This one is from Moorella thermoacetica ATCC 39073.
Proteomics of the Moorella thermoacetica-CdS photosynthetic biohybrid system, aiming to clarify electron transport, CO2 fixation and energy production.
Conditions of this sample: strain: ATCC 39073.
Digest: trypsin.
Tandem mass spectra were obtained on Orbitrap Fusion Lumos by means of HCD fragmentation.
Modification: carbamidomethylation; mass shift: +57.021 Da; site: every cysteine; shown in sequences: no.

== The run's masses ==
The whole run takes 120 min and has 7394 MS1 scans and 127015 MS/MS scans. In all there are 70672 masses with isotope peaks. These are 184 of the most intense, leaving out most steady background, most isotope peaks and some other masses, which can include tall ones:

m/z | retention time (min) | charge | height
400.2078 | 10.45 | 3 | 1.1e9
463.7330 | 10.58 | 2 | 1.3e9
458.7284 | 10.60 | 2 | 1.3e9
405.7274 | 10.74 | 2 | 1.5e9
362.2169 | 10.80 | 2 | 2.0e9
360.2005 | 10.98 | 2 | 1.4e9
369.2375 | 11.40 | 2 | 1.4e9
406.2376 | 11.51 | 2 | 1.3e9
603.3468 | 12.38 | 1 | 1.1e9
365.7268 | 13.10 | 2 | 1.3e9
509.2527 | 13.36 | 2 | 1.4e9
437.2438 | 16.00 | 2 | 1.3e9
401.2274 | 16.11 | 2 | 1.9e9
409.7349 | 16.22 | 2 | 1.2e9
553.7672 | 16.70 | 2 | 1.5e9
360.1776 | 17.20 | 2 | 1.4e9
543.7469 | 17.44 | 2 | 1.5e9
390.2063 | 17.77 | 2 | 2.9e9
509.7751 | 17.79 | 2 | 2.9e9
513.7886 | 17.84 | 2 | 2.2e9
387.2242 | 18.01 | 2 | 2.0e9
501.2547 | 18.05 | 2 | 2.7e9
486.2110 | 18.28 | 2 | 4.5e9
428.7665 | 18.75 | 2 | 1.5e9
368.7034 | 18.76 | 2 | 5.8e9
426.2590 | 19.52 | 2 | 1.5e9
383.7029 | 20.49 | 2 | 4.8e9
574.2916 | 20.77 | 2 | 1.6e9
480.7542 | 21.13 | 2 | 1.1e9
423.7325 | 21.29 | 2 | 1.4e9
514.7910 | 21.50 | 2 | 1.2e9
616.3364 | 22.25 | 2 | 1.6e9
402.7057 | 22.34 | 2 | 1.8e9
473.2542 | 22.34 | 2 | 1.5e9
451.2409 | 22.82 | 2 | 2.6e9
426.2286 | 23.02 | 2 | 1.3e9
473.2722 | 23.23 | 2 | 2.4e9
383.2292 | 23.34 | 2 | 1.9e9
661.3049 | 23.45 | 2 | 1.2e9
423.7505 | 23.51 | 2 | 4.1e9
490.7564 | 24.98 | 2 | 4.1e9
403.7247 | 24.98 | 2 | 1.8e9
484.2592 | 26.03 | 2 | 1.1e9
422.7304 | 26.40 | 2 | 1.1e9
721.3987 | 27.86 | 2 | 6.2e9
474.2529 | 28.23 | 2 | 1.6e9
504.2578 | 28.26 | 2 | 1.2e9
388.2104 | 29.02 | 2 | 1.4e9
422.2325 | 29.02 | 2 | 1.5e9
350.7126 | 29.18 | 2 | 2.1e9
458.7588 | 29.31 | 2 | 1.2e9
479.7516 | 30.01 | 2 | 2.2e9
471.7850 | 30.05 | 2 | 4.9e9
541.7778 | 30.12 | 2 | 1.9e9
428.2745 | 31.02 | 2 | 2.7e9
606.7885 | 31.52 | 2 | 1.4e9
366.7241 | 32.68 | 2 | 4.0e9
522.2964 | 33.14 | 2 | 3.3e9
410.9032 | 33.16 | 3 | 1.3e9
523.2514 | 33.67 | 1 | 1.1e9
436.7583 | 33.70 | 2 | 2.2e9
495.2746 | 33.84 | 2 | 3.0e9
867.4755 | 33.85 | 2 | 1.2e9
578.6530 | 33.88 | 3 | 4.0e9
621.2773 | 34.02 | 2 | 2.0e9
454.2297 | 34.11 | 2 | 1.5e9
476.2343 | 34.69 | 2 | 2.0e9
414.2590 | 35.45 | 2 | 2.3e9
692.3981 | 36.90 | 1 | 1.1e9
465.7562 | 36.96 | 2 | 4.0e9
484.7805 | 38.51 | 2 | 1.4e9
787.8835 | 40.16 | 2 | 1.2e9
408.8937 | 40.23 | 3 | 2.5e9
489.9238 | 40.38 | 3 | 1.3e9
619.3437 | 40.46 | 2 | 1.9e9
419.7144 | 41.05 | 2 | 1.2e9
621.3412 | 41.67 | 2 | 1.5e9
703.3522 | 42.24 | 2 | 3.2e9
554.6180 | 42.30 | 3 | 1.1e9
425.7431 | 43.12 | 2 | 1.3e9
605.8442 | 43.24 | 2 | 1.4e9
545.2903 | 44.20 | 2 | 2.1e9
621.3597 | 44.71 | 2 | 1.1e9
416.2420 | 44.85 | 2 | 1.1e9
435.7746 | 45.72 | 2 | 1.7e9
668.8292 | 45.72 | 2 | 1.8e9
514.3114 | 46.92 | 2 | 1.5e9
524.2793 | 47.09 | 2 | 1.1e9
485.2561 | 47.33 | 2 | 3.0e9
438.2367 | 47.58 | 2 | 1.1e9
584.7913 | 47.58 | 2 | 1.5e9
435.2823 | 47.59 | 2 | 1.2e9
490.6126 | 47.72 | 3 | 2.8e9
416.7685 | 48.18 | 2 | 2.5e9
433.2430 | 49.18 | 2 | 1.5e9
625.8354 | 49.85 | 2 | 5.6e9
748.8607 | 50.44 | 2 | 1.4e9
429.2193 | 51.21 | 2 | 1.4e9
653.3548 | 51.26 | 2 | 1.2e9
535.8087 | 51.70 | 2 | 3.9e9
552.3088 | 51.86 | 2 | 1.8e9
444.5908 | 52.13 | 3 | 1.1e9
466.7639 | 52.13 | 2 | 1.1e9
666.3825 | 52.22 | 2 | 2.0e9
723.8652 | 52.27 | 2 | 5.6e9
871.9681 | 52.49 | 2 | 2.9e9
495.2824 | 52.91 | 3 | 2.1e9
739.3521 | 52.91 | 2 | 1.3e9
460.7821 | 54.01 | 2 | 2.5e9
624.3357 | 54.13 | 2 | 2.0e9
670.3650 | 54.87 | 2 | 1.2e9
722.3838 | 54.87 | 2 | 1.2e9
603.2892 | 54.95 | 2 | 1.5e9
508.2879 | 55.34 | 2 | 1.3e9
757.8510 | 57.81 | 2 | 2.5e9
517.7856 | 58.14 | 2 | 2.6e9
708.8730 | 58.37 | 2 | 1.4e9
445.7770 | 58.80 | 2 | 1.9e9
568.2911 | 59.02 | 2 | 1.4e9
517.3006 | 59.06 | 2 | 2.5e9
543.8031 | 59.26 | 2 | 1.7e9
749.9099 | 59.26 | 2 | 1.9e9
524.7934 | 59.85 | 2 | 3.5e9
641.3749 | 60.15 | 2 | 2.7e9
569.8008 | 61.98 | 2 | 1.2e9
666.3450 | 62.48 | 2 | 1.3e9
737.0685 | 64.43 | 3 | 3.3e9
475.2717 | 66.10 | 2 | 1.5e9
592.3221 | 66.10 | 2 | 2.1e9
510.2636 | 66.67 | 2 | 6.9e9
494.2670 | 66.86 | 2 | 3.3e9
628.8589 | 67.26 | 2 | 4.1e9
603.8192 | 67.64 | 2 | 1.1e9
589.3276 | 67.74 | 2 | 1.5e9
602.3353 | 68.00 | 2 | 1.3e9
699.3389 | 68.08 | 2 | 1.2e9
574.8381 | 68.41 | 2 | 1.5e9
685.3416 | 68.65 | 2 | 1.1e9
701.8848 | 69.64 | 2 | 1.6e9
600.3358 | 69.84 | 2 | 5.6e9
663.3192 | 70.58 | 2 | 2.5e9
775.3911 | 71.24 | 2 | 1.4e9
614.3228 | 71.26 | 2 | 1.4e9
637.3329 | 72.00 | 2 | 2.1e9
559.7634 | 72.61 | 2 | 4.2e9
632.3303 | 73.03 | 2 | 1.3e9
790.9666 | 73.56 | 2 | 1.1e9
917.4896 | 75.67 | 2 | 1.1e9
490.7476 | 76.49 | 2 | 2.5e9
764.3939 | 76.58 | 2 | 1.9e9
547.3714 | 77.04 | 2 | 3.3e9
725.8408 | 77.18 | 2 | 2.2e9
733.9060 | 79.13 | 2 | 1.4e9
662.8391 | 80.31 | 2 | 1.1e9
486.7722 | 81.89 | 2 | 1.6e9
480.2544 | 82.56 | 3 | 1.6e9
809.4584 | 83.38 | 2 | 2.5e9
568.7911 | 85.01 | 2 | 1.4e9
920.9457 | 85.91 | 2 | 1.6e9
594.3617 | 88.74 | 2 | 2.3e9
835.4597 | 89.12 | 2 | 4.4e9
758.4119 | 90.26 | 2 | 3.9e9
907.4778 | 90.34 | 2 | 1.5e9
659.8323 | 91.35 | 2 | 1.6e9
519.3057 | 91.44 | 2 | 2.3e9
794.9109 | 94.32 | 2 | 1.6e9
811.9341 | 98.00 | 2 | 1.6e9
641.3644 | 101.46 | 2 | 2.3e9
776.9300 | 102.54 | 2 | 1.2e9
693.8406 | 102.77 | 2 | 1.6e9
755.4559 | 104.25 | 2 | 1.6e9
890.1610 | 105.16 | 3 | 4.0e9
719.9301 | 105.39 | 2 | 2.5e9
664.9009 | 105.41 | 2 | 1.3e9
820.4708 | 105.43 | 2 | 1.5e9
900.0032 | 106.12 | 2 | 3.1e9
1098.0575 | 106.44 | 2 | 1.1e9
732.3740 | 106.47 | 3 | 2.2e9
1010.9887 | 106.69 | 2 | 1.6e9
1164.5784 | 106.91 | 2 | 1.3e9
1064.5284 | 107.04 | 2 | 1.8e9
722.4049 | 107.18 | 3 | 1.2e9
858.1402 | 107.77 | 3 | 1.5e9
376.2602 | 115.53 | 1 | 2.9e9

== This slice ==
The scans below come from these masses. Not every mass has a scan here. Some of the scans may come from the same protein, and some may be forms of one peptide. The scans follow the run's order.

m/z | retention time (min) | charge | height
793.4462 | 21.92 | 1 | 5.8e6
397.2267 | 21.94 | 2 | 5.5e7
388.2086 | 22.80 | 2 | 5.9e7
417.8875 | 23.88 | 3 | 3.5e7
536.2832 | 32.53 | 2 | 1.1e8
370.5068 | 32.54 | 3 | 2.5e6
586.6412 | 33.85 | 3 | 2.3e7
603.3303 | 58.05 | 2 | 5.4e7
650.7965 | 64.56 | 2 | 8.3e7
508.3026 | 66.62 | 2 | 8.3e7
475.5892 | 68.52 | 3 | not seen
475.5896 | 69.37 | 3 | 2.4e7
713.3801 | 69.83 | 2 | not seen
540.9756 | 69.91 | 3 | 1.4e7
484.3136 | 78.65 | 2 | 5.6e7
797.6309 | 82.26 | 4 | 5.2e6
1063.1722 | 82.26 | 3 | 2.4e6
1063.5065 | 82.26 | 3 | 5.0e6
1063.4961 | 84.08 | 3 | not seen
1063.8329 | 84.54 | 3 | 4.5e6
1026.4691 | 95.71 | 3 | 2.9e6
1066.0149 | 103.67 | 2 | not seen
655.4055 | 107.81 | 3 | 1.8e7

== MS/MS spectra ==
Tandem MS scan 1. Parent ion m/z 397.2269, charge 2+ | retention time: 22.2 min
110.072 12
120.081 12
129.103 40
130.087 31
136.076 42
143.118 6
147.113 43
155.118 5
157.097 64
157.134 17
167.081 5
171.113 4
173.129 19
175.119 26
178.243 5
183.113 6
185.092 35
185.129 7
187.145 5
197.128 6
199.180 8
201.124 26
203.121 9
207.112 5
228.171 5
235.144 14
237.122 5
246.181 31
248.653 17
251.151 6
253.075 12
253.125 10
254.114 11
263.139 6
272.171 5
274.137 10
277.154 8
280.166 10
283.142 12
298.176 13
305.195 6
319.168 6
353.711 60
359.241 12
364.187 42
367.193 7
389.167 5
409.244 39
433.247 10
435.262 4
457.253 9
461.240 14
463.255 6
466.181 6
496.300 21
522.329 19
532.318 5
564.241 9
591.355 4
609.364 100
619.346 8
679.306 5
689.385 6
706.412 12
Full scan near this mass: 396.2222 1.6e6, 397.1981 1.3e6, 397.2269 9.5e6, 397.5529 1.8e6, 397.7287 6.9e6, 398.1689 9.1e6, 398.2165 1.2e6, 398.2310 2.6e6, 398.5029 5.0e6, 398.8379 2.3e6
Ranking:
1. SPSIYVK (prob. 0.99)
From: Isoleucine--tRNA ligase (ileS, Q2RK59)
Marked peaks:
- y_5+, 609.364
- a_2+, 157.097
- y_6++, 353.711
- y_1+, 147.113
- internal SIY, 364.187
- Y immonium, 136.076
- y_1-H2O+, 129.103
- y_3+, 409.244
- b_2+, 185.092
- y_1-NH3+, 130.087
- y_2+, 246.181
- internal SI, 201.124
- y_4+, 522.329
- internal SI-CO, 173.129
- internal PSIY, 461.240
- internal YV-CO, 235.144
- internal PSI, 298.176
- y_6+, 706.412
- b_3-H2O+, 254.114
- internal PSI-H2O, 280.166
- internal IY, 277.154
- y_6-NH3+, 689.385
- internal YV, 263.139
- internal SI-H2O, 183.113
- internal SIYV, 463.255
- b_2-H2O+, 167.081
- y_2-H2O+, 228.171
- y_5-H2O+, 591.355

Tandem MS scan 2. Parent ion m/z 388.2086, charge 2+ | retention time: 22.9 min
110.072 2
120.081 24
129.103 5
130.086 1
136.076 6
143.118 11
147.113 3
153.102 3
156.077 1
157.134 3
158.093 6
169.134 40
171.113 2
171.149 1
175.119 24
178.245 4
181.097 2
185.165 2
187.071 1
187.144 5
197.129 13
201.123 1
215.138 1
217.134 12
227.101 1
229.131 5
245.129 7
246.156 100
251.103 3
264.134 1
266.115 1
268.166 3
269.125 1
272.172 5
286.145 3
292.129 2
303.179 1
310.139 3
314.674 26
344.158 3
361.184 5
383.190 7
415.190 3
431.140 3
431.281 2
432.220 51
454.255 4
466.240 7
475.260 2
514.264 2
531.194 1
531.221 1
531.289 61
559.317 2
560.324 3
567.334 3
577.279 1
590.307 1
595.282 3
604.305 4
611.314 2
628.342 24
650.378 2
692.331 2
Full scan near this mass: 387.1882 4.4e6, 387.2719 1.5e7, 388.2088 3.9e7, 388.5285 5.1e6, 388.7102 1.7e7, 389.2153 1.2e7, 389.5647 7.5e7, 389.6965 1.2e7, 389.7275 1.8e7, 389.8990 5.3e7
Ranking:
1. FPVADAR (prob. 0.99)
From: Isoleucine--tRNA ligase (ileS, Q2RK59)
Marked peaks:
- y_2+, 246.156
- y_5+, 531.289
- y_4+, 432.220
- internal PV-CO, 169.134
- y_6++, 314.674
- y_1+, 175.119
- F immonium, 120.081
- y_6+, 628.342
- internal PV, 197.129
- a_2+, 217.134
- internal VA-CO, 143.118
- internal PVAD, 383.190
- b_2+, 245.129
- y_1-NH3+, 158.093
- y_3+, 361.184
- y_2-NH3+, 229.131
- y_3-NH3+, 344.158
- y_4-NH3+, 415.190
- internal PVA, 268.166
- internal VA, 171.113
- y_5-NH3+, 514.264
- y_6-NH3+, 611.314
- internal AD, 187.071

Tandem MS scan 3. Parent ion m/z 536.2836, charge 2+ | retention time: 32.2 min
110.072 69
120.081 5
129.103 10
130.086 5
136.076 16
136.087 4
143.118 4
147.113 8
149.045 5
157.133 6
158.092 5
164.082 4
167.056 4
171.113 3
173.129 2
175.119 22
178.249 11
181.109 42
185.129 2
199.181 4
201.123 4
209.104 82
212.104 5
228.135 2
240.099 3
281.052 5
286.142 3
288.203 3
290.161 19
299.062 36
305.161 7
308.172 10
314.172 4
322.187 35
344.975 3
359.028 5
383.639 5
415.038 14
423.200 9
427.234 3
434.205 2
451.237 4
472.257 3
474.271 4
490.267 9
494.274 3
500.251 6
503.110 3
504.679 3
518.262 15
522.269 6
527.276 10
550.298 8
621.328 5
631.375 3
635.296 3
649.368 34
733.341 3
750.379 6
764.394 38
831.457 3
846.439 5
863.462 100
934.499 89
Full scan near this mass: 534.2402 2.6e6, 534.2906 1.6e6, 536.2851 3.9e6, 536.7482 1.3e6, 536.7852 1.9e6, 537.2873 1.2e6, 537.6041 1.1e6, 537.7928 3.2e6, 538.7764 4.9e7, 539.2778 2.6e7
Ranking:
1. HAVDVVEFR (prob. 0.99)
From: Isoleucine--tRNA ligase (ileS, Q2RK59)
Marked peaks:
- y_7+, 863.462
- y_8+, 934.499
- b_2+, 209.104
- H immonium, 110.072
- a_2+, 181.109
- y_6+, 764.394
- y_2+, 322.187
- y_5+, 649.368
- y_1+, 175.119
- b_3-H2O+, 290.161
- prec-H2O++, 527.276
- b_3+, 308.172
- b_4+, 423.200
- y_4+, 550.298
- y_2-NH3+, 305.161
- b_5+, 522.269
- b_7+, 750.379
- F immonium, 120.081
- y_7-NH3+, 846.439
- b_4++, 212.104
- y_1-NH3+, 158.092
- internal AV-CO, 143.118
- internal VDV, 314.172
- internal AV, 171.113
- a_5+, 494.274
- internal AVD, 286.142
- y_3-NH3+, 434.205

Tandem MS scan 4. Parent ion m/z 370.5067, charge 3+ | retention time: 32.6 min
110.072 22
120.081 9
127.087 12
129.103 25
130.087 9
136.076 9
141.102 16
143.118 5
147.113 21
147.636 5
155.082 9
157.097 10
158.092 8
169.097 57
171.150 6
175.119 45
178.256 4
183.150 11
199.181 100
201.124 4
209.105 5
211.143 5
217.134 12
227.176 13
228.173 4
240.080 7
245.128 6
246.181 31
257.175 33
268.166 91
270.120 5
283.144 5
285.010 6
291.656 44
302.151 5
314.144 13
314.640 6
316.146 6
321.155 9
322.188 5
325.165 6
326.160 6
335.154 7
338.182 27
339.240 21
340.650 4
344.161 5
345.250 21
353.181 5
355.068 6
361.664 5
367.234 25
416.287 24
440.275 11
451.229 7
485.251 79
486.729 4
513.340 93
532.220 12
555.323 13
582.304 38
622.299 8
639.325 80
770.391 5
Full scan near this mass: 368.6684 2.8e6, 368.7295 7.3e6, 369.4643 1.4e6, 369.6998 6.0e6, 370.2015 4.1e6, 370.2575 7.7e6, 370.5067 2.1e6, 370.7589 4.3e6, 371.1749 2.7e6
Ranking:
1. HAVDVVEFR plus a calcium ion in place of two protons (+37.947 Da), site not determined (prob. 0.40)
From: Isoleucine--tRNA ligase (ileS, Q2RK59), if the peptide is right
Marked peaks:
- y_1+, 175.119
- H immonium, 110.072
- F immonium, 120.081
- y_1-NH3+, 158.092
- y_3+, 451.229
- b_2+, 209.105
- y_2+, 322.188
- y_8++, 486.729

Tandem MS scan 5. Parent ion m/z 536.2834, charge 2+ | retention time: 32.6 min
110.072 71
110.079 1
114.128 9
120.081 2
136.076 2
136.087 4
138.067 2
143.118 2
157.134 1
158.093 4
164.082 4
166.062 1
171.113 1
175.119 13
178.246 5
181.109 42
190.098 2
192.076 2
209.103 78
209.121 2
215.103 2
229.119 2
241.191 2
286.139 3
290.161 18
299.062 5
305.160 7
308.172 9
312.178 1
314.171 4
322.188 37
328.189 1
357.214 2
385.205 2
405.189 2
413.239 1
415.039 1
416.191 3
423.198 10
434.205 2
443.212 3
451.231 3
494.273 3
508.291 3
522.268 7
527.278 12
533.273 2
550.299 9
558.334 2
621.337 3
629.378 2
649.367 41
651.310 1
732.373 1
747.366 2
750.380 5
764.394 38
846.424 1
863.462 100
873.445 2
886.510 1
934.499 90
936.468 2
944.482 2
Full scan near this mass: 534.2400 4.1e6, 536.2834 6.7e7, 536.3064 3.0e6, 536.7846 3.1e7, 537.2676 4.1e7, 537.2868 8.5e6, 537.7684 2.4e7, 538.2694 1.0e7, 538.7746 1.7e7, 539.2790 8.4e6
The same precursor as scan 3 and at about the same time. Shared peaks include that scan's b_7+, y_1+, y_2+, y_4+, y_5+, y_6+, y_7+ and y_8+.
Ranking:
1. HAVDVVEFR (prob. 0.99)
From: Isoleucine--tRNA ligase (ileS, Q2RK59)
Marked peaks:
- y_7+, 863.462
- y_8+, 934.499
- b_2+, 209.103
- H immonium, 110.072
- a_2+, 181.109
- y_5+, 649.367
- y_6+, 764.394
- y_2+, 322.188
- b_3-H2O+, 290.161
- y_1+, 175.119
- prec-H2O++, 527.278
- b_4+, 423.198
- y_4+, 550.299
- b_3+, 308.172
- y_2-NH3+, 305.160
- b_5+, 522.268
- b_7+, 750.380
- y_1-NH3+, 158.093
- internal VDV, 314.171
- b_6+, 621.337
- internal AVD, 286.139
- y_3+, 451.231
- a_5+, 494.273
- internal DVVE, 443.212
- internal AVDV, 385.205
- y_3-NH3+, 434.205
- y_6-NH3+, 747.366
- F immonium, 120.081
- internal VD, 215.103
- b_4-H2O+, 405.189
- y_4-NH3+, 533.273
- internal AV-CO, 143.118
- internal VE, 229.119
- internal VDVV, 413.239
- b_7-H2O+, 732.373
- internal AV, 171.113
- internal VVE, 328.189

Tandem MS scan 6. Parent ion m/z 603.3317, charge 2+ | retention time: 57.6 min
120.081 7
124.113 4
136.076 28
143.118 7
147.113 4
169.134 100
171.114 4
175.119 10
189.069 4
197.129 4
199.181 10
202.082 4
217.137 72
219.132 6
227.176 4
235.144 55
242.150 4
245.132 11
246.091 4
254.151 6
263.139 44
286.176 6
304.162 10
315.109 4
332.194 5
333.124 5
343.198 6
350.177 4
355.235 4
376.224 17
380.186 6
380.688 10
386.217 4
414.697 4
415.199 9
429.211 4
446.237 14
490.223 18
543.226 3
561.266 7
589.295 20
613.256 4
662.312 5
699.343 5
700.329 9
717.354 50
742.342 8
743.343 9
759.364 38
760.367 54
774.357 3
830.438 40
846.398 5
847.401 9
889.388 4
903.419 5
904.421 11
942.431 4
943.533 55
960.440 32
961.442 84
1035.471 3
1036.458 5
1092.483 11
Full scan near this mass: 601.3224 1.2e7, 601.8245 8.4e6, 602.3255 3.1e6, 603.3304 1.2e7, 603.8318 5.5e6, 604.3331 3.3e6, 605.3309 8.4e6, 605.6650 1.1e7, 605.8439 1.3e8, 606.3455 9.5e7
Ranking:
1. YVLIQVGEER (prob. 0.99)
From: Isoleucine--tRNA ligase (ileS, Q2RK59)
Marked peaks:
- a_2+, 235.144
- y_6+, 717.354
- b_2+, 263.139
- y_7+, 830.438
- Y immonium, 136.076
- y_5+, 589.295
- y_4+, 490.223
- b_3+, 376.224
- b_2-H2O+, 245.132
- y_2+, 304.162
- y_1+, 175.119
- y_6-NH3+, 700.329
- y_3-H2O+, 415.199
- y_6-H2O+, 699.343
- internal LIQ, 355.235
- y_6-H2O++, 350.177

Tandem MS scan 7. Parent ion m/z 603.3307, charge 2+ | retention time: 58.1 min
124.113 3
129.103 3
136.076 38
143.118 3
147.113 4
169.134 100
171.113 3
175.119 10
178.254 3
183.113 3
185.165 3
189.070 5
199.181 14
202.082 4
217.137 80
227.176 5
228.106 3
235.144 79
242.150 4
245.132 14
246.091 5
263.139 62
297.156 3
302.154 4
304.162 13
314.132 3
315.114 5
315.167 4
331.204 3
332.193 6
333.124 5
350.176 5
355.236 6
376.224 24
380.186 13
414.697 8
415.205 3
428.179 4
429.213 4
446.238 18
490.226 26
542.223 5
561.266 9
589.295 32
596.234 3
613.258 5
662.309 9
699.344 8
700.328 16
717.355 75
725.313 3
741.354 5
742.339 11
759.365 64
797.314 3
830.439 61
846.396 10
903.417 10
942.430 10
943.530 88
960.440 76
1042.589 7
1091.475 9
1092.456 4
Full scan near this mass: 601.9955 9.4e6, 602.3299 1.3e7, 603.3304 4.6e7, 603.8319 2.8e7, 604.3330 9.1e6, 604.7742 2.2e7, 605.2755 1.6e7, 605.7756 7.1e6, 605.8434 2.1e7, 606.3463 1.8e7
Same precursor as scan 6 and at about the same time. Shared peaks include scan 6's b_2+, b_3+, y_1+, y_2+, y_4+, y_5+, y_6+ and y_7+.
Ranking:
1. YVLIQVGEER (prob. 0.99)
From: Isoleucine--tRNA ligase (ileS, Q2RK59)
Marked peaks:
- y_8+, 943.530
- a_2+, 235.144
- y_6+, 717.355
- b_2+, 263.139
- y_7+, 830.439
- Y immonium, 136.076
- y_5+, 589.295
- y_4+, 490.226
- b_3+, 376.224
- y_6-NH3+, 700.328
- b_2-H2O+, 245.132
- internal LI-CO, 199.181
- y_2+, 304.162
- y_1+, 175.119
- y_6-H2O+, 699.344
- y_9+, 1042.589
- internal LIQ, 355.236
- internal LI, 227.176
- y_6-H2O++, 350.176
- internal IQ, 242.150

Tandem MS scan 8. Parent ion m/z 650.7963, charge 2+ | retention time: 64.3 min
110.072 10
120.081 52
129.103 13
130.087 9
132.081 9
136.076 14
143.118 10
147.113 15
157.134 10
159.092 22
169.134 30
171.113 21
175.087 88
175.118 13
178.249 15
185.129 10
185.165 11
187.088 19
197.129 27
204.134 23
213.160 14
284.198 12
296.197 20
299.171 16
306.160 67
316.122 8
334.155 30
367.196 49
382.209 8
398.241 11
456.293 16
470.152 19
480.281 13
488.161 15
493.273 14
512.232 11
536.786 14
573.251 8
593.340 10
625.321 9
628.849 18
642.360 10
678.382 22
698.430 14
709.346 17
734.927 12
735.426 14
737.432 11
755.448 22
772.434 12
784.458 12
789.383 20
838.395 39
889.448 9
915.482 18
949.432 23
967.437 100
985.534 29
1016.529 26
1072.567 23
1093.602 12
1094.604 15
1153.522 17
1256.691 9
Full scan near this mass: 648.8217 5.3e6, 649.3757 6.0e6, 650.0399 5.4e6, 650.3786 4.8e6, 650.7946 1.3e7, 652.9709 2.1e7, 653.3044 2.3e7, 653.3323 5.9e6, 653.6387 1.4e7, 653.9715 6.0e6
Ranking:
1. FWEENDIYGK (prob. 0.99)
From: Isoleucine--tRNA ligase (ileS, Q2RK59)
Marked peaks:
- y_8+, 967.437
- a_2+, 306.160
- F immonium, 120.081
- y_3+, 367.196
- y_7+, 838.395
- b_2+, 334.155
- y_8-H2O+, 949.432
- y_2+, 204.134
- W immonium, 159.092
- y_6+, 709.346
- y_9+, 1153.522
- internal EEND, 488.161
- y_1+, 147.113
- Y immonium, 136.076
- y_1-H2O+, 129.103
- y_4+, 480.281
- y_1-NH3+, 130.087
Apparently also in the isolation window: VAITCGPPIMIK (2+, m/z 650.36): b_2+ 171.113, b_3+ 284.198, y_6+ 698.430, y_7+ 755.448, y_8+ 915.482, y_9+ 1016.529

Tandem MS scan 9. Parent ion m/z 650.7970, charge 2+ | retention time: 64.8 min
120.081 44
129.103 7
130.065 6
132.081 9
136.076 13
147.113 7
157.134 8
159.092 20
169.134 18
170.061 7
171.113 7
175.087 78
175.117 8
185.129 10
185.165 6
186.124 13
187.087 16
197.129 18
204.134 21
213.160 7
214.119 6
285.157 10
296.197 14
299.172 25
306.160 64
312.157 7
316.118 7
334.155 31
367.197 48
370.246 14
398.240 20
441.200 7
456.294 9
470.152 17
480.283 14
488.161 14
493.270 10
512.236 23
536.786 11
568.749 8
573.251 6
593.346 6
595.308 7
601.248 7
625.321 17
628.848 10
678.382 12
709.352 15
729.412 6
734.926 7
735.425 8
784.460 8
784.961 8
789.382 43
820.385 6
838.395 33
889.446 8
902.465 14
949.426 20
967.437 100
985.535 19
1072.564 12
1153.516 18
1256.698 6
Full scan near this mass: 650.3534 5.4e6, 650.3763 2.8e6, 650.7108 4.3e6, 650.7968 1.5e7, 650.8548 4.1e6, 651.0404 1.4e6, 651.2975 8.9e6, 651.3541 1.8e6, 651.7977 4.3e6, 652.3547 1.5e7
Same precursor as scan 8. Recurring here: that scan's y_1+, y_2+, y_3+, y_4+, y_6+, y_7+, y_8+ and y_9+.
Ranking:
1. FWEENDIYGK (prob. 0.99)
From: Isoleucine--tRNA ligase (ileS, Q2RK59)
Marked peaks:
- y_8+, 967.437
- a_2+, 306.160
- y_3+, 367.197
- F immonium, 120.081
- y_7+, 838.395
- b_2+, 334.155
- y_2+, 204.134
- W immonium, 159.092
- y_8-H2O+, 949.426
- y_9+, 1153.516
- y_6+, 709.352
- internal EEND, 488.161
- y_4+, 480.283
- Y immonium, 136.076
- y_2-H2O+, 186.124
- y_9-NH3++, 568.749
- y_1+, 147.113
- y_5+, 595.308
- y_1-H2O+, 129.103
- y_7-H2O+, 820.385

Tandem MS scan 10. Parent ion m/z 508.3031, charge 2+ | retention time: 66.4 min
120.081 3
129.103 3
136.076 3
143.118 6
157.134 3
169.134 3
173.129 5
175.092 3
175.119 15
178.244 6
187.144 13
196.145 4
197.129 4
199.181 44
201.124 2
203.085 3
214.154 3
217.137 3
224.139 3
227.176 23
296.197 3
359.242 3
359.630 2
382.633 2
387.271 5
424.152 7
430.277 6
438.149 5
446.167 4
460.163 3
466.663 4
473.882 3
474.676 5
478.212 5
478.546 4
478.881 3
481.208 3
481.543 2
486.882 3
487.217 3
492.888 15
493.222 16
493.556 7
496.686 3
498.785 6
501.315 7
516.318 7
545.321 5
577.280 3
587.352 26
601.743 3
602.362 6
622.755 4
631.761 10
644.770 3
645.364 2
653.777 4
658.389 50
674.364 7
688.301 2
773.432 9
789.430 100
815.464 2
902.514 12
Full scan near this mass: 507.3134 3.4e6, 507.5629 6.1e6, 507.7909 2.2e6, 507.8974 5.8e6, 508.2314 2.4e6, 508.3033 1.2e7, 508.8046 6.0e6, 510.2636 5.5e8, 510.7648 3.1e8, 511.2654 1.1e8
Ranking:
1. LLMAAELVR (prob. 0.99)
From: Isoleucine--tRNA ligase (ileS, Q2RK59)
Marked peaks:
- y_7+, 789.430
- y_6+, 658.389
- a_2+, 199.181
- y_5+, 587.352
- b_2+, 227.176
- y_1+, 175.119
- y_8+, 902.514
- y_4+, 516.318
- y_3+, 387.271
- internal MA-CO, 175.092
- internal MA, 203.085

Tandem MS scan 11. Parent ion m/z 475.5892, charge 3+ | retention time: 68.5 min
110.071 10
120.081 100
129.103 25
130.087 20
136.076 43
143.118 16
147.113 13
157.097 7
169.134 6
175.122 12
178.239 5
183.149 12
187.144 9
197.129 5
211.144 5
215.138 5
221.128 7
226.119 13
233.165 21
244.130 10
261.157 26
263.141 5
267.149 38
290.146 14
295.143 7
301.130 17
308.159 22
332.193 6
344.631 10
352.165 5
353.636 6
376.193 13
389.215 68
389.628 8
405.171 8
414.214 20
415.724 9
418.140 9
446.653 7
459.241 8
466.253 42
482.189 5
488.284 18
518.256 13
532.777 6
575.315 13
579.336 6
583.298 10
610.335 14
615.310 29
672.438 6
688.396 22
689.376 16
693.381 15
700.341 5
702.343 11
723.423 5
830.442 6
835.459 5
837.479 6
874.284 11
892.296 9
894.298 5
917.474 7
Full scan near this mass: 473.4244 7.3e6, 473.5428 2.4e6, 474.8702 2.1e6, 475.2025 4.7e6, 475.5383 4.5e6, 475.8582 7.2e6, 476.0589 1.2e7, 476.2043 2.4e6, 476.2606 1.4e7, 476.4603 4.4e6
Ranking:
1. YHLPVLSPLDDR (prob. 0.99)
From: Isoleucine--tRNA ligase (ileS, Q2RK59)
Marked peaks:
- Y immonium, 136.076
- y_5+, 615.310
- y_5++, 308.159
- b_3+, 414.214
- b_2+, 301.130
- y_2+, 290.146
- b_5+, 610.335
- y_4+, 518.256
- y_1+, 175.122
- y_6+, 702.343
- H immonium, 110.071
- y_3+, 405.171
- b_6+, 723.423

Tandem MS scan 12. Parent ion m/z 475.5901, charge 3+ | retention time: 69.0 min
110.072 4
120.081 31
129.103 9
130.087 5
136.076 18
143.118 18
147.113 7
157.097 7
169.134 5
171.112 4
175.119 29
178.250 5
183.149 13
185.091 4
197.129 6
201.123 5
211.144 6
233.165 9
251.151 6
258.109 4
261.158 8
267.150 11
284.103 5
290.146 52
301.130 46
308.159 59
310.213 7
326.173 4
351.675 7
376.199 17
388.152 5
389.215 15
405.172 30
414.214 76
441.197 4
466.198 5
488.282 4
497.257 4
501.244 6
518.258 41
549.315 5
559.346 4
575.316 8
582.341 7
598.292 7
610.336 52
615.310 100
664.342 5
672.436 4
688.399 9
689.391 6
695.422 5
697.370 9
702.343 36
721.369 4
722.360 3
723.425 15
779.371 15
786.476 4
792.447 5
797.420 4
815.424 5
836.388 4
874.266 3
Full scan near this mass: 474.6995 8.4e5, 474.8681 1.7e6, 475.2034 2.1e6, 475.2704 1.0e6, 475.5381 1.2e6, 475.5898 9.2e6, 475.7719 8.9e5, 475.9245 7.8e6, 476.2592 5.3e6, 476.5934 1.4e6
Same precursor as scan 11. The peaks in common include scan 11's b_6+, y_1+, y_2+, y_3+, y_4+, y_5+, y_5++ and y_6+.
Ranking:
1. YHLPVLSPLDDR (prob. 0.99)
From: Isoleucine--tRNA ligase (ileS, Q2RK59)
Marked peaks:
- y_5+, 615.310
- b_3+, 414.214
- y_5++, 308.159
- y_2+, 290.146
- b_5+, 610.336
- b_2+, 301.130
- y_4+, 518.258
- y_6+, 702.343
- y_3+, 405.172
- y_1+, 175.119
- Y immonium, 136.076
- b_6+, 723.425
- internal LP-CO, 183.149
- internal SP-CO, 157.097
- internal LPV, 310.213
- y_6++, 351.675
- a_5+, 582.341
- internal LP, 211.144
- internal HL, 251.151
- internal PV, 197.129
- b_7-H2O+, 792.447
- a_6+, 695.422
- internal PV-CO, 169.134
- y_7+, 815.424
- internal LS, 201.123
- H immonium, 110.072
- y_7-H2O+, 797.420
- internal PLD, 326.173
- internal PLDD, 441.197
- internal SP, 185.091

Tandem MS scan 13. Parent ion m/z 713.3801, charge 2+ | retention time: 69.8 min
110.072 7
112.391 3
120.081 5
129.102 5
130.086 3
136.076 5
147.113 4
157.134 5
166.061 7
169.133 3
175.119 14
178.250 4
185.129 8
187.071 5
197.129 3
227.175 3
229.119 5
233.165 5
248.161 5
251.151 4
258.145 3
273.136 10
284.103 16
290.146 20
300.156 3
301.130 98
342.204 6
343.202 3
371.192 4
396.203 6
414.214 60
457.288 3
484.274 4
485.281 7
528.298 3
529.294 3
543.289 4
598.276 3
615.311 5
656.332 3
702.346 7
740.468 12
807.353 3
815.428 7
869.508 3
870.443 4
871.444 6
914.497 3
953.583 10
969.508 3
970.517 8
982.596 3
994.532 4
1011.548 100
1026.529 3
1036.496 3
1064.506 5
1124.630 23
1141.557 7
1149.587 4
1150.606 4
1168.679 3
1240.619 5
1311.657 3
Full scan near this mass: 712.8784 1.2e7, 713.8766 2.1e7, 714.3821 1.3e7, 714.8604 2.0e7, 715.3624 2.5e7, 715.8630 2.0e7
Ranking:
1. YHLPVLSPLDDR selected as M+1 (prob. 0.99)
From: Isoleucine--tRNA ligase (ileS, Q2RK59)
Marked peaks:
- y_9+, 1011.548
- b_2+, 301.130
- b_3+, 414.214
- y_10+, 1124.630
- y_2+, 290.146
- y_1+, 175.119
- a_2+, 273.136
- y_6+, 702.346
- H immonium, 110.072
- y_7+, 815.428
- b_3-H2O+, 396.203
- y_5+, 615.311
- internal LD, 229.119
- Y immonium, 136.076
- internal HL, 251.151
- y_8+, 914.497
- internal PV, 197.129
- internal PV-CO, 169.133

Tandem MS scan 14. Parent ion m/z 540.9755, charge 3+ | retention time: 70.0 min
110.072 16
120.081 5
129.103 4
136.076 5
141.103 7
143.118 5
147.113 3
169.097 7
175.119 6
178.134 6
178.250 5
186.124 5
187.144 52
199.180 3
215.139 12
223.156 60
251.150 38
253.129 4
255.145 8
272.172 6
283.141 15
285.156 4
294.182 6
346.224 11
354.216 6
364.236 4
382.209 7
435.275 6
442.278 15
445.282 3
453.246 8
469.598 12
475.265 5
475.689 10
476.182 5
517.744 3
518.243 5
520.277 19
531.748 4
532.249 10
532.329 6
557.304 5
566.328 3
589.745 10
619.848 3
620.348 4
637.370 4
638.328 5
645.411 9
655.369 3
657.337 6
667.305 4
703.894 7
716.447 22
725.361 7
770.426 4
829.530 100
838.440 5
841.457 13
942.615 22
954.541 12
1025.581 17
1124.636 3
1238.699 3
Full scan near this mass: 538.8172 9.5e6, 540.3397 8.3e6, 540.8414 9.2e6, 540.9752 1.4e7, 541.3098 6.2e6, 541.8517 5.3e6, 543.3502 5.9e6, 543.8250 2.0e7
Ranking:
1. TLPANVAIALHPEFK (prob. 0.99)
From: Isoleucine--tRNA ligase (ileS, Q2RK59)
Marked peaks:
- a_2+, 187.144
- y_4+, 520.277
- y_9+, 1025.581
- H immonium, 110.072
- internal PAN, 283.141
- y_7+, 841.457
- y_13+++, 469.598
- b_2+, 215.139
- y_8+, 954.541
- internal PANVA, 453.246
- internal PANV, 382.209
- y_13++, 703.894
- y_5+, 657.337
- y_2+, 294.182
- internal IALH, 435.275
- F immonium, 120.081
- y_1-H2O+, 129.103
- y_6+, 770.426
- internal ANV, 285.156
- y_11++ isotope, 620.348
- y_12++, 655.369
- y_1+, 147.113
- internal PANVAI, 566.328
- y_11+, 1238.699
- y_11++, 619.848

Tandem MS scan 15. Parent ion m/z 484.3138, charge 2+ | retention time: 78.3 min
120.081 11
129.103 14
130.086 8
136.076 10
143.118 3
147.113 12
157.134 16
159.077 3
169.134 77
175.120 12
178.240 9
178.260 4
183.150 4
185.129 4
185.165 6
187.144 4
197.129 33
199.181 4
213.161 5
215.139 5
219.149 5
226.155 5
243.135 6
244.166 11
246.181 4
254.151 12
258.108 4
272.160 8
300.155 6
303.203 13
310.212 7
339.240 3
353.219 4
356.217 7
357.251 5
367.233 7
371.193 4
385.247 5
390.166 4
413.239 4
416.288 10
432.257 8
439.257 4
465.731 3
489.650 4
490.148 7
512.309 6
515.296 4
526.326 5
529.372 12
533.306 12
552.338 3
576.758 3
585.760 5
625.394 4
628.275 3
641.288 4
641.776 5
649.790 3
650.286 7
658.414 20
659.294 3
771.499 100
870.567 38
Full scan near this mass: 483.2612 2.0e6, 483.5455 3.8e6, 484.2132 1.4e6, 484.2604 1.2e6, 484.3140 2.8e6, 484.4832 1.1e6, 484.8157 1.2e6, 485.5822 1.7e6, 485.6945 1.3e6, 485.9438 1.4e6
Ranking:
1. PVLELLGVK (prob. 0.99)
From: Isoleucine--tRNA ligase (ileS, Q2RK59)
Marked peaks:
- y_7+, 771.499
- a_2+, 169.134
- y_8+, 870.567
- b_2+, 197.129
- y_6+, 658.414
- y_1-H2O+, 129.103
- y_3+, 303.203
- y_1+, 147.113
- y_5+, 529.372
- y_4+, 416.288
- y_1-NH3+, 130.086
- b_3+, 310.212
- internal LEL, 356.217
- internal LE, 243.135
- internal VL-CO, 185.165
- internal LE-CO, 215.139
- internal VL, 213.161
- b_4+, 439.257
- internal ELLG, 413.239
- y_2+, 246.181
- b_5+, 552.338

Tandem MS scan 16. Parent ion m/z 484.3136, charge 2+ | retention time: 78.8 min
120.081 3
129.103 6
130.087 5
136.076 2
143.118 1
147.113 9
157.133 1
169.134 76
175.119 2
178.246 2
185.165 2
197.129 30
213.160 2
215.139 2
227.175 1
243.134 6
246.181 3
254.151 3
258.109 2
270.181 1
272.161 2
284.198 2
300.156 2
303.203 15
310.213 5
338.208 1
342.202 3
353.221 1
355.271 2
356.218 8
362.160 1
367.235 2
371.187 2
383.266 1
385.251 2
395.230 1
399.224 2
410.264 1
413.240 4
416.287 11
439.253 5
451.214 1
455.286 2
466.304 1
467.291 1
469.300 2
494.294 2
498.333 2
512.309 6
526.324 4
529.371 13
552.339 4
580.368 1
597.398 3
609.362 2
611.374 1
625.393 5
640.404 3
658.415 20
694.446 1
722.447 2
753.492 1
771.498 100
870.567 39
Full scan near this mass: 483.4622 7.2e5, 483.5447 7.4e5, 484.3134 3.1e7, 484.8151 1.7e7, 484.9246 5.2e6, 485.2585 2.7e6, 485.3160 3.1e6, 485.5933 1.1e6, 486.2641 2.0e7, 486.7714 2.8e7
Same precursor as scan 15. Recurring here: scan 15's y_1+, y_2+, y_3+, y_4+, y_5+, y_6+, y_7+ and y_8+.
Ranking:
1. PVLELLGVK (prob. 0.99)
From: Isoleucine--tRNA ligase (ileS, Q2RK59)
Marked peaks:
- y_7+, 771.498
- a_2+, 169.134
- y_8+, 870.567
- b_2+, 197.129
- y_6+, 658.415
- y_3+, 303.203
- y_5+, 529.371
- y_4+, 416.287
- y_1+, 147.113
- internal LEL, 356.218
- internal LE, 243.134
- y_1-H2O+, 129.103
- b_4+, 439.253
- b_3+, 310.213
- y_1-NH3+, 130.087
- internal ELLG, 413.240
- b_5+, 552.339
- y_2+, 246.181
- internal VLE, 342.202
- y_6-H2O+, 640.404
- internal VL-CO, 185.165
- b_7+, 722.447
- internal VL, 213.160
- internal LE-CO, 215.139
- internal VLEL, 455.286
- internal LELL, 469.300
- internal LLG, 284.198
- internal LLGV, 383.266
- y_7-H2O+, 753.492
- internal LL, 227.175
- internal LGV, 270.181
- a_7+, 694.446
- internal LEL-H2O, 338.208

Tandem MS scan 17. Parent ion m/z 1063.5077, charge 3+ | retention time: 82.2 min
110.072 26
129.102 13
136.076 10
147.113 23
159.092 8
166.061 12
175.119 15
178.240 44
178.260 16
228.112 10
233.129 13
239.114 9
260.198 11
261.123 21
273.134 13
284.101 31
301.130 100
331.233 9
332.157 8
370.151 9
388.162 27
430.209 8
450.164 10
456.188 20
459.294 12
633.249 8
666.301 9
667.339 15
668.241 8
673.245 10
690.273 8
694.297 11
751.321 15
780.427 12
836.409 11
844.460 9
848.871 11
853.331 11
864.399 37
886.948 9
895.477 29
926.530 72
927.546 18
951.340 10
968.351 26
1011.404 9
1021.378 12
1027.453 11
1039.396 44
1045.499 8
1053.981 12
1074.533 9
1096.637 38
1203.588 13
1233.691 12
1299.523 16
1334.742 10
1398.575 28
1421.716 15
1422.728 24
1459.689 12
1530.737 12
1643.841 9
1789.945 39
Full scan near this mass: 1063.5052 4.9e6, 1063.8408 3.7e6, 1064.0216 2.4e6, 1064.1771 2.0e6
Ranking:
1. YHSMNGYDAPYVPGWDTHGLPIEQQAIK selected as M+1 (prob. 0.99)
From: Isoleucine--tRNA ligase (ileS, Q2RK59)
Marked peaks:
- b_2+, 301.130
- y_8+, 926.530
- b_9+, 1039.396
- y_16+, 1789.945
- y_10+, 1096.637
- y_16++, 895.477
- b_12+, 1398.575
- b_3+, 388.162
- H immonium, 110.072
- b_8+, 968.351
- y_1+, 147.113
- internal PY, 261.123
- internal PGWD, 456.188
- b_11+, 1299.523
- internal PIEQQA, 667.339
- internal PY-CO, 233.129
- y_1-H2O+, 129.102
- a_2+, 273.134
- y_11+, 1233.691
- b_9-H2O+, 1021.378
- y_4+, 459.294
- b_7+, 853.331
- internal PGWDTH, 694.297
- y_2+, 260.198
- b_6-NH3+, 673.245
- Y immonium, 136.076
- y_12+, 1334.742
- b_8-NH3+, 951.340
- internal NGYD, 450.164
- b_3-H2O+, 370.151
- y_3+, 331.233
- y_16-NH3++, 886.948
- internal TH, 239.114
- a_9+, 1011.404
- W immonium, 159.092
- b_5+, 633.249
- b_6+, 690.273

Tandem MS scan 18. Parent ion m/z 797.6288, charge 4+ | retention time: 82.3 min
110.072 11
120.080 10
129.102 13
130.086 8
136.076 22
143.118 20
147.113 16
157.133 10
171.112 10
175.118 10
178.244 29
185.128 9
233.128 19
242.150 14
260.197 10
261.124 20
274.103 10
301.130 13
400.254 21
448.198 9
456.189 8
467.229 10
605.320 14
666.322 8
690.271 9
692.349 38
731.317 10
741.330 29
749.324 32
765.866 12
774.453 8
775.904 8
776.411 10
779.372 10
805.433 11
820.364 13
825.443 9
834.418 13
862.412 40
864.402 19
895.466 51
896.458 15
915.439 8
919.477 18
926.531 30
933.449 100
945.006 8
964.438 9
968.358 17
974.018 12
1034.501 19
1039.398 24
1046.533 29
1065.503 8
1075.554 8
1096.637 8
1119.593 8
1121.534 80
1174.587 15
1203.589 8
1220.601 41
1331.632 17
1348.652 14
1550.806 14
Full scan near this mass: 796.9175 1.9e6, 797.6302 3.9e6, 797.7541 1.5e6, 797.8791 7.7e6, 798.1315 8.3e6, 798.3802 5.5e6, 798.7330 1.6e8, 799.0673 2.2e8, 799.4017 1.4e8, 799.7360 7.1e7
Ranking:
1. YHSMNGYDAPYVPGWDTHGLPIEQQAIK (prob. 0.90)
From: Isoleucine--tRNA ligase (ileS, Q2RK59)
Marked peaks:
- y_16++, 895.466
- y_8+, 926.531
- b_9+, 1039.398
- Y immonium, 136.076
- b_8+, 968.358
- y_1+, 147.113
- y_1-H2O+, 129.102
- b_2+, 301.130
- H immonium, 110.072
- y_2+, 260.197
- b_6+, 690.271
- y_10+, 1096.637
- y_1-NH3+, 130.086
- y_17++, 945.006

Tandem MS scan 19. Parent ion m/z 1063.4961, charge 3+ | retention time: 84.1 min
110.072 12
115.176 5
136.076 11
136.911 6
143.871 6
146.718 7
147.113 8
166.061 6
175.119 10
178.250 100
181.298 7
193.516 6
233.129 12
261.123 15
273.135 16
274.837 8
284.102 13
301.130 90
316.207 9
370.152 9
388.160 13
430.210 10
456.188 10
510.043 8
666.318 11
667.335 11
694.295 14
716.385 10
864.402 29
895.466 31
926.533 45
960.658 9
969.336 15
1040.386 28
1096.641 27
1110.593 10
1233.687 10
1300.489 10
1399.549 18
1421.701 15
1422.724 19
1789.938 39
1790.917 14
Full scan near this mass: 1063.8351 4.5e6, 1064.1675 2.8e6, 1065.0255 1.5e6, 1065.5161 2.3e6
Against scan 18, the neutral mass is about 0.98 Da heavier. The peaks in common include scan 18's b_2+, y_1+, y_8+, y_10+ and y_16++. Shifted by that mass: scan 18's b_8+ to 969.336, b_9+ to 1040.386.
Ranking:
1. YHSMN(deam)GYDAPYVPGWDTHGLPIEQQAIK (prob. 0.85)
From: Isoleucine--tRNA ligase (ileS, Q2RK59)
Marked peaks:
- b_2+, 301.130
- y_8+, 926.533
- y_16+, 1789.938
- y_16++, 895.466
- b_9+, 1040.386
- y_10+, 1096.641
- b_12+, 1399.549
- a_2+, 273.135
- internal PY, 261.123
- b_8+, 969.336
- internal PGWDTH, 694.295
- b_3+, 388.160
- internal PY-CO, 233.129
- H immonium, 110.072
- Y immonium, 136.076
- b_11+, 1300.489
- y_11+, 1233.687
- y_20++, 1110.593
- internal PGWD, 456.188
- y_6+, 716.385
- b_3-H2O+, 370.152
- y_1+, 147.113

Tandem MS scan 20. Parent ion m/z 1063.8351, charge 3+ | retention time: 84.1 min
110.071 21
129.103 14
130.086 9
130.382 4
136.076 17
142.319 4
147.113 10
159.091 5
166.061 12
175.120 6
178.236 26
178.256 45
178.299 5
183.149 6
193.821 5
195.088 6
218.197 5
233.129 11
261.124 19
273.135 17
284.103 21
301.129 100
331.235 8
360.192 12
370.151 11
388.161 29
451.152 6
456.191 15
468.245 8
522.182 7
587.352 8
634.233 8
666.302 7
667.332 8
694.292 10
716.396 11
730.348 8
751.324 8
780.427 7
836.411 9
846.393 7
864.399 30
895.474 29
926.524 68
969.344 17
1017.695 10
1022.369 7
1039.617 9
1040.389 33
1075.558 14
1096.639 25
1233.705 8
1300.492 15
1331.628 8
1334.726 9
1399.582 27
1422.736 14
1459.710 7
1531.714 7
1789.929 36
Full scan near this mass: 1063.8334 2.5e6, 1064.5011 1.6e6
Ranking:
1. YHSMN(deam)GYDAPYVPGWDTHGLPIEQQAIK selected as M+1 (prob. 0.90)
From: Isoleucine--tRNA ligase (ileS, Q2RK59)
Marked peaks:
- b_2+, 301.129
- y_8+, 926.524
- y_16+, 1789.929
- b_9+, 1040.389
- b_3+, 388.161
- y_16++, 895.474
- b_12+, 1399.582
- y_10+, 1096.639
- H immonium, 110.071
- internal PY, 261.124
- b_8+, 969.344
- Y immonium, 136.076
- a_2+, 273.135
- b_11+, 1300.492
- internal PGWD, 456.191
- y_1-H2O+, 129.103
- internal PYV, 360.192
- b_3-H2O+, 370.151
- internal PY-CO, 233.129
- y_6+, 716.396
- internal PGWDTH, 694.292
- y_1+, 147.113
- y_12+, 1334.726
- y_9+, 1039.617
- y_1-NH3+, 130.086
- internal PIEQ, 468.245
- y_3+, 331.235
- y_5+, 587.352
- b_5+, 634.233
- y_11+, 1233.705
- b_9-H2O+, 1022.369
- internal HG, 195.088
- W immonium, 159.091

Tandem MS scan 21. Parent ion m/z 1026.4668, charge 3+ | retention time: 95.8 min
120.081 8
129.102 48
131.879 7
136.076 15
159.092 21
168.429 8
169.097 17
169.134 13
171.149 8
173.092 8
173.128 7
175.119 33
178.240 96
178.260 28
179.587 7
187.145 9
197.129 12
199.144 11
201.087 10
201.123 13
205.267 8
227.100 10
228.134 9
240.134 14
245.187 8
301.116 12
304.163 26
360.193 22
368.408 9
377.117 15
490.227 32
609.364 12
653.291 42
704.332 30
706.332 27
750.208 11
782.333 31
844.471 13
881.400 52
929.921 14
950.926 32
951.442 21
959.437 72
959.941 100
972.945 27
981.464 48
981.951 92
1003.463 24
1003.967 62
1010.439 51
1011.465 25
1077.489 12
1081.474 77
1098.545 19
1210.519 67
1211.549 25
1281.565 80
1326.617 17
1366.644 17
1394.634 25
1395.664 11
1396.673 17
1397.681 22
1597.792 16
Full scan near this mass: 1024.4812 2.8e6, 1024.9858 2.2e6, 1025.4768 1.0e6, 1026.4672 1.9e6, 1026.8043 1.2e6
Ranking:
1. GLKPVYWCTDCETALAEAEVEYGEER selected as M+2 (prob. 0.90)
From: Isoleucine--tRNA ligase (ileS, Q2RK59)
Marked peaks:
- y_11+, 1281.565
- y_9+, 1081.474
- y_10+, 1210.519
- y_7+, 881.400
- y_8+, 1010.439
- y_5+, 653.291
- y_1+, 175.119
- y_4+, 490.227
- y_6+, 782.333
- y_2+, 304.163
- y_12+, 1394.634
- internal PVY, 360.193
- W immonium, 159.092
- Y immonium, 136.076
- b_7+, 844.471

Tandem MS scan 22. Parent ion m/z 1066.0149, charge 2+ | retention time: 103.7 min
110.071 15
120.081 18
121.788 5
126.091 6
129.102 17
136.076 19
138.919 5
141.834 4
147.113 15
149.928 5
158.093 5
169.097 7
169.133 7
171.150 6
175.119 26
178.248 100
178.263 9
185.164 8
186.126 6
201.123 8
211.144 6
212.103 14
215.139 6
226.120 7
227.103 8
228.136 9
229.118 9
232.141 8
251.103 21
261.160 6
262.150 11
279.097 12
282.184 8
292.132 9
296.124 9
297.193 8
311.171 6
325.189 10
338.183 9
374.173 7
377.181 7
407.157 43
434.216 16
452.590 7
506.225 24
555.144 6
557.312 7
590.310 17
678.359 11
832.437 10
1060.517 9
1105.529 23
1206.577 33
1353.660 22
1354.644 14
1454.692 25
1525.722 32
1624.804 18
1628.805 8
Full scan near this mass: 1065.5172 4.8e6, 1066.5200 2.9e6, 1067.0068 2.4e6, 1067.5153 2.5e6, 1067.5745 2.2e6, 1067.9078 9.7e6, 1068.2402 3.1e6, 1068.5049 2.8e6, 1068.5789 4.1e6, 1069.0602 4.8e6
Ranking:
1. DYQVVATFTGSELEGVVCR selected as M+1 (prob. 0.99)
From: Isoleucine--tRNA ligase (ileS, Q2RK59)
Marked peaks:
- b_3+, 407.157
- y_11+, 1206.577
- y_14+, 1525.722
- y_1+, 175.119
- y_13+, 1454.692
- b_4+, 506.225
- y_10+, 1105.529
- y_12+, 1353.660
- a_2+, 251.103
- Y immonium, 136.076
- F immonium, 120.081
- y_15+, 1624.804
- y_5+, 590.310
- y_3+, 434.216
- b_2+, 279.097
- y_7+, 832.437
- internal YQ, 292.132
- internal QV, 228.136
- y_1-NH3+, 158.093

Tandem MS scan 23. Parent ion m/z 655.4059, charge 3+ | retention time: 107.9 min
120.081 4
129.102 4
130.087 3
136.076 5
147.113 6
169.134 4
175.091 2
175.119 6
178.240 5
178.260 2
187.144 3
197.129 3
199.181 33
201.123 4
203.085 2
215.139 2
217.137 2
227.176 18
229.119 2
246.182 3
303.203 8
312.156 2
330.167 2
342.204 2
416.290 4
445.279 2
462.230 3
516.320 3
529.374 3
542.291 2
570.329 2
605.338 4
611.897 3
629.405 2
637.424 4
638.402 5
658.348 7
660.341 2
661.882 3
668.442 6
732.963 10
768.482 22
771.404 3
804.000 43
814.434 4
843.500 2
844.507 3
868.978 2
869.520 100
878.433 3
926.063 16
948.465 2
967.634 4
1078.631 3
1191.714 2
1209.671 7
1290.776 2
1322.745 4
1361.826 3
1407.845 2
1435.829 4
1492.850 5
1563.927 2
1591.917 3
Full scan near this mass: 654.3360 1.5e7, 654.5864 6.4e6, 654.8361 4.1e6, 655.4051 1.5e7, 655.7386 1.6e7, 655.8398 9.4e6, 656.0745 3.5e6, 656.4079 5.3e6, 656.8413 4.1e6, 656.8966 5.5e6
Compared with scan 15, this peptide measures about 996.58 Da heavier. The peaks in common include that scan's y_1+, y_2+, y_3+, y_4+ and y_5+. Shifted by that mass: that scan's b_4+ to 1435.829 (b_13+ here).
Ranking:
1. LLMAAELVRPVLELLGVK (prob. 0.98)
From: Isoleucine--tRNA ligase (ileS, Q2RK59)
Marked peaks:
- y_16++, 869.520
- y_15++, 804.000
- a_2+, 199.181
- y_14++, 768.482
- b_2+, 227.176
- y_17++, 926.063
- y_13++, 732.963
- y_3+, 303.203
- y_1+, 147.113
- y_12++, 668.442
- b_13+, 1435.829
- y_1-H2O+, 129.102
- y_4+, 416.290
- internal PV-CO, 169.134
- y_11++, 611.897
- internal PV, 197.129
- y_5+, 529.374
- y_1-NH3+, 130.087
- y_2+, 246.182
- a_13+, 1407.845
- internal MA-CO, 175.091
- internal MA, 203.085
- internal ELV, 342.204

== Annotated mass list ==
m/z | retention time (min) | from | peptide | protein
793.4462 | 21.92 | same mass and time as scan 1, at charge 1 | SPSIYVK | ileS
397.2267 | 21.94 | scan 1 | SPSIYVK | ileS
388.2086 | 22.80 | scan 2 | FPVADAR | ileS
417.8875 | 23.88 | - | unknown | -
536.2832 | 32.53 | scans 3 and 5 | HAVDVVEFR | ileS
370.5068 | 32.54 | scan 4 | HAVDVVEFR with a calcium ion in place of two protons (+37.947 Da) (unlocalised) (only a guess) | ileS, if the peptide is right
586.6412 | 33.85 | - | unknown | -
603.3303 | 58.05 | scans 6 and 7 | YVLIQVGEER | ileS
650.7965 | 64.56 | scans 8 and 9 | FWEENDIYGK | ileS
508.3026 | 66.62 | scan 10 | LLMAAELVR | ileS
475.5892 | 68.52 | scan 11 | YHLPVLSPLDDR | ileS
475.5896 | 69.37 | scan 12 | YHLPVLSPLDDR | ileS
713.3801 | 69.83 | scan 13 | YHLPVLSPLDDR selected as M+1 | ileS
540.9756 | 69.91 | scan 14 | TLPANVAIALHPEFK | ileS
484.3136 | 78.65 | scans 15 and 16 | PVLELLGVK | ileS
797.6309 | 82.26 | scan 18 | YHSMNGYDAPYVPGWDTHGLPIEQQAIK | ileS
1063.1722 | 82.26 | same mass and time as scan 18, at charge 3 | YHSMNGYDAPYVPGWDTHGLPIEQQAIK | ileS
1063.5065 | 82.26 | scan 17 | YHSMNGYDAPYVPGWDTHGLPIEQQAIK selected as M+1 | ileS
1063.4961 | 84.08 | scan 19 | YHSMN(deam)GYDAPYVPGWDTHGLPIEQQAIK | ileS
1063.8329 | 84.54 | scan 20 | YHSMN(deam)GYDAPYVPGWDTHGLPIEQQAIK selected as M+1 | ileS
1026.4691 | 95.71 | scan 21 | GLKPVYWCTDCETALAEAEVEYGEER selected as M+2 | ileS
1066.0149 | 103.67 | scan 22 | DYQVVATFTGSELEGVVCR selected as M+1 | ileS
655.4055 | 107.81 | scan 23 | LLMAAELVRPVLELLGVK | ileS

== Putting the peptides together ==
- Scans 1, 2, 3, 5, 6, 7, 8, 9, 10, 11, 12, 13, 14, 15, 16, 17, 18, 19, 20, 21, 22 and 23: 13 peptides of Isoleucine--tRNA ligase (ileS, Q2RK59). These scans cover residues 30-39, 80-107, 114-122, 180-219, 238-299 and 341-352 of its 930 residues. Scan 4 may belong here too.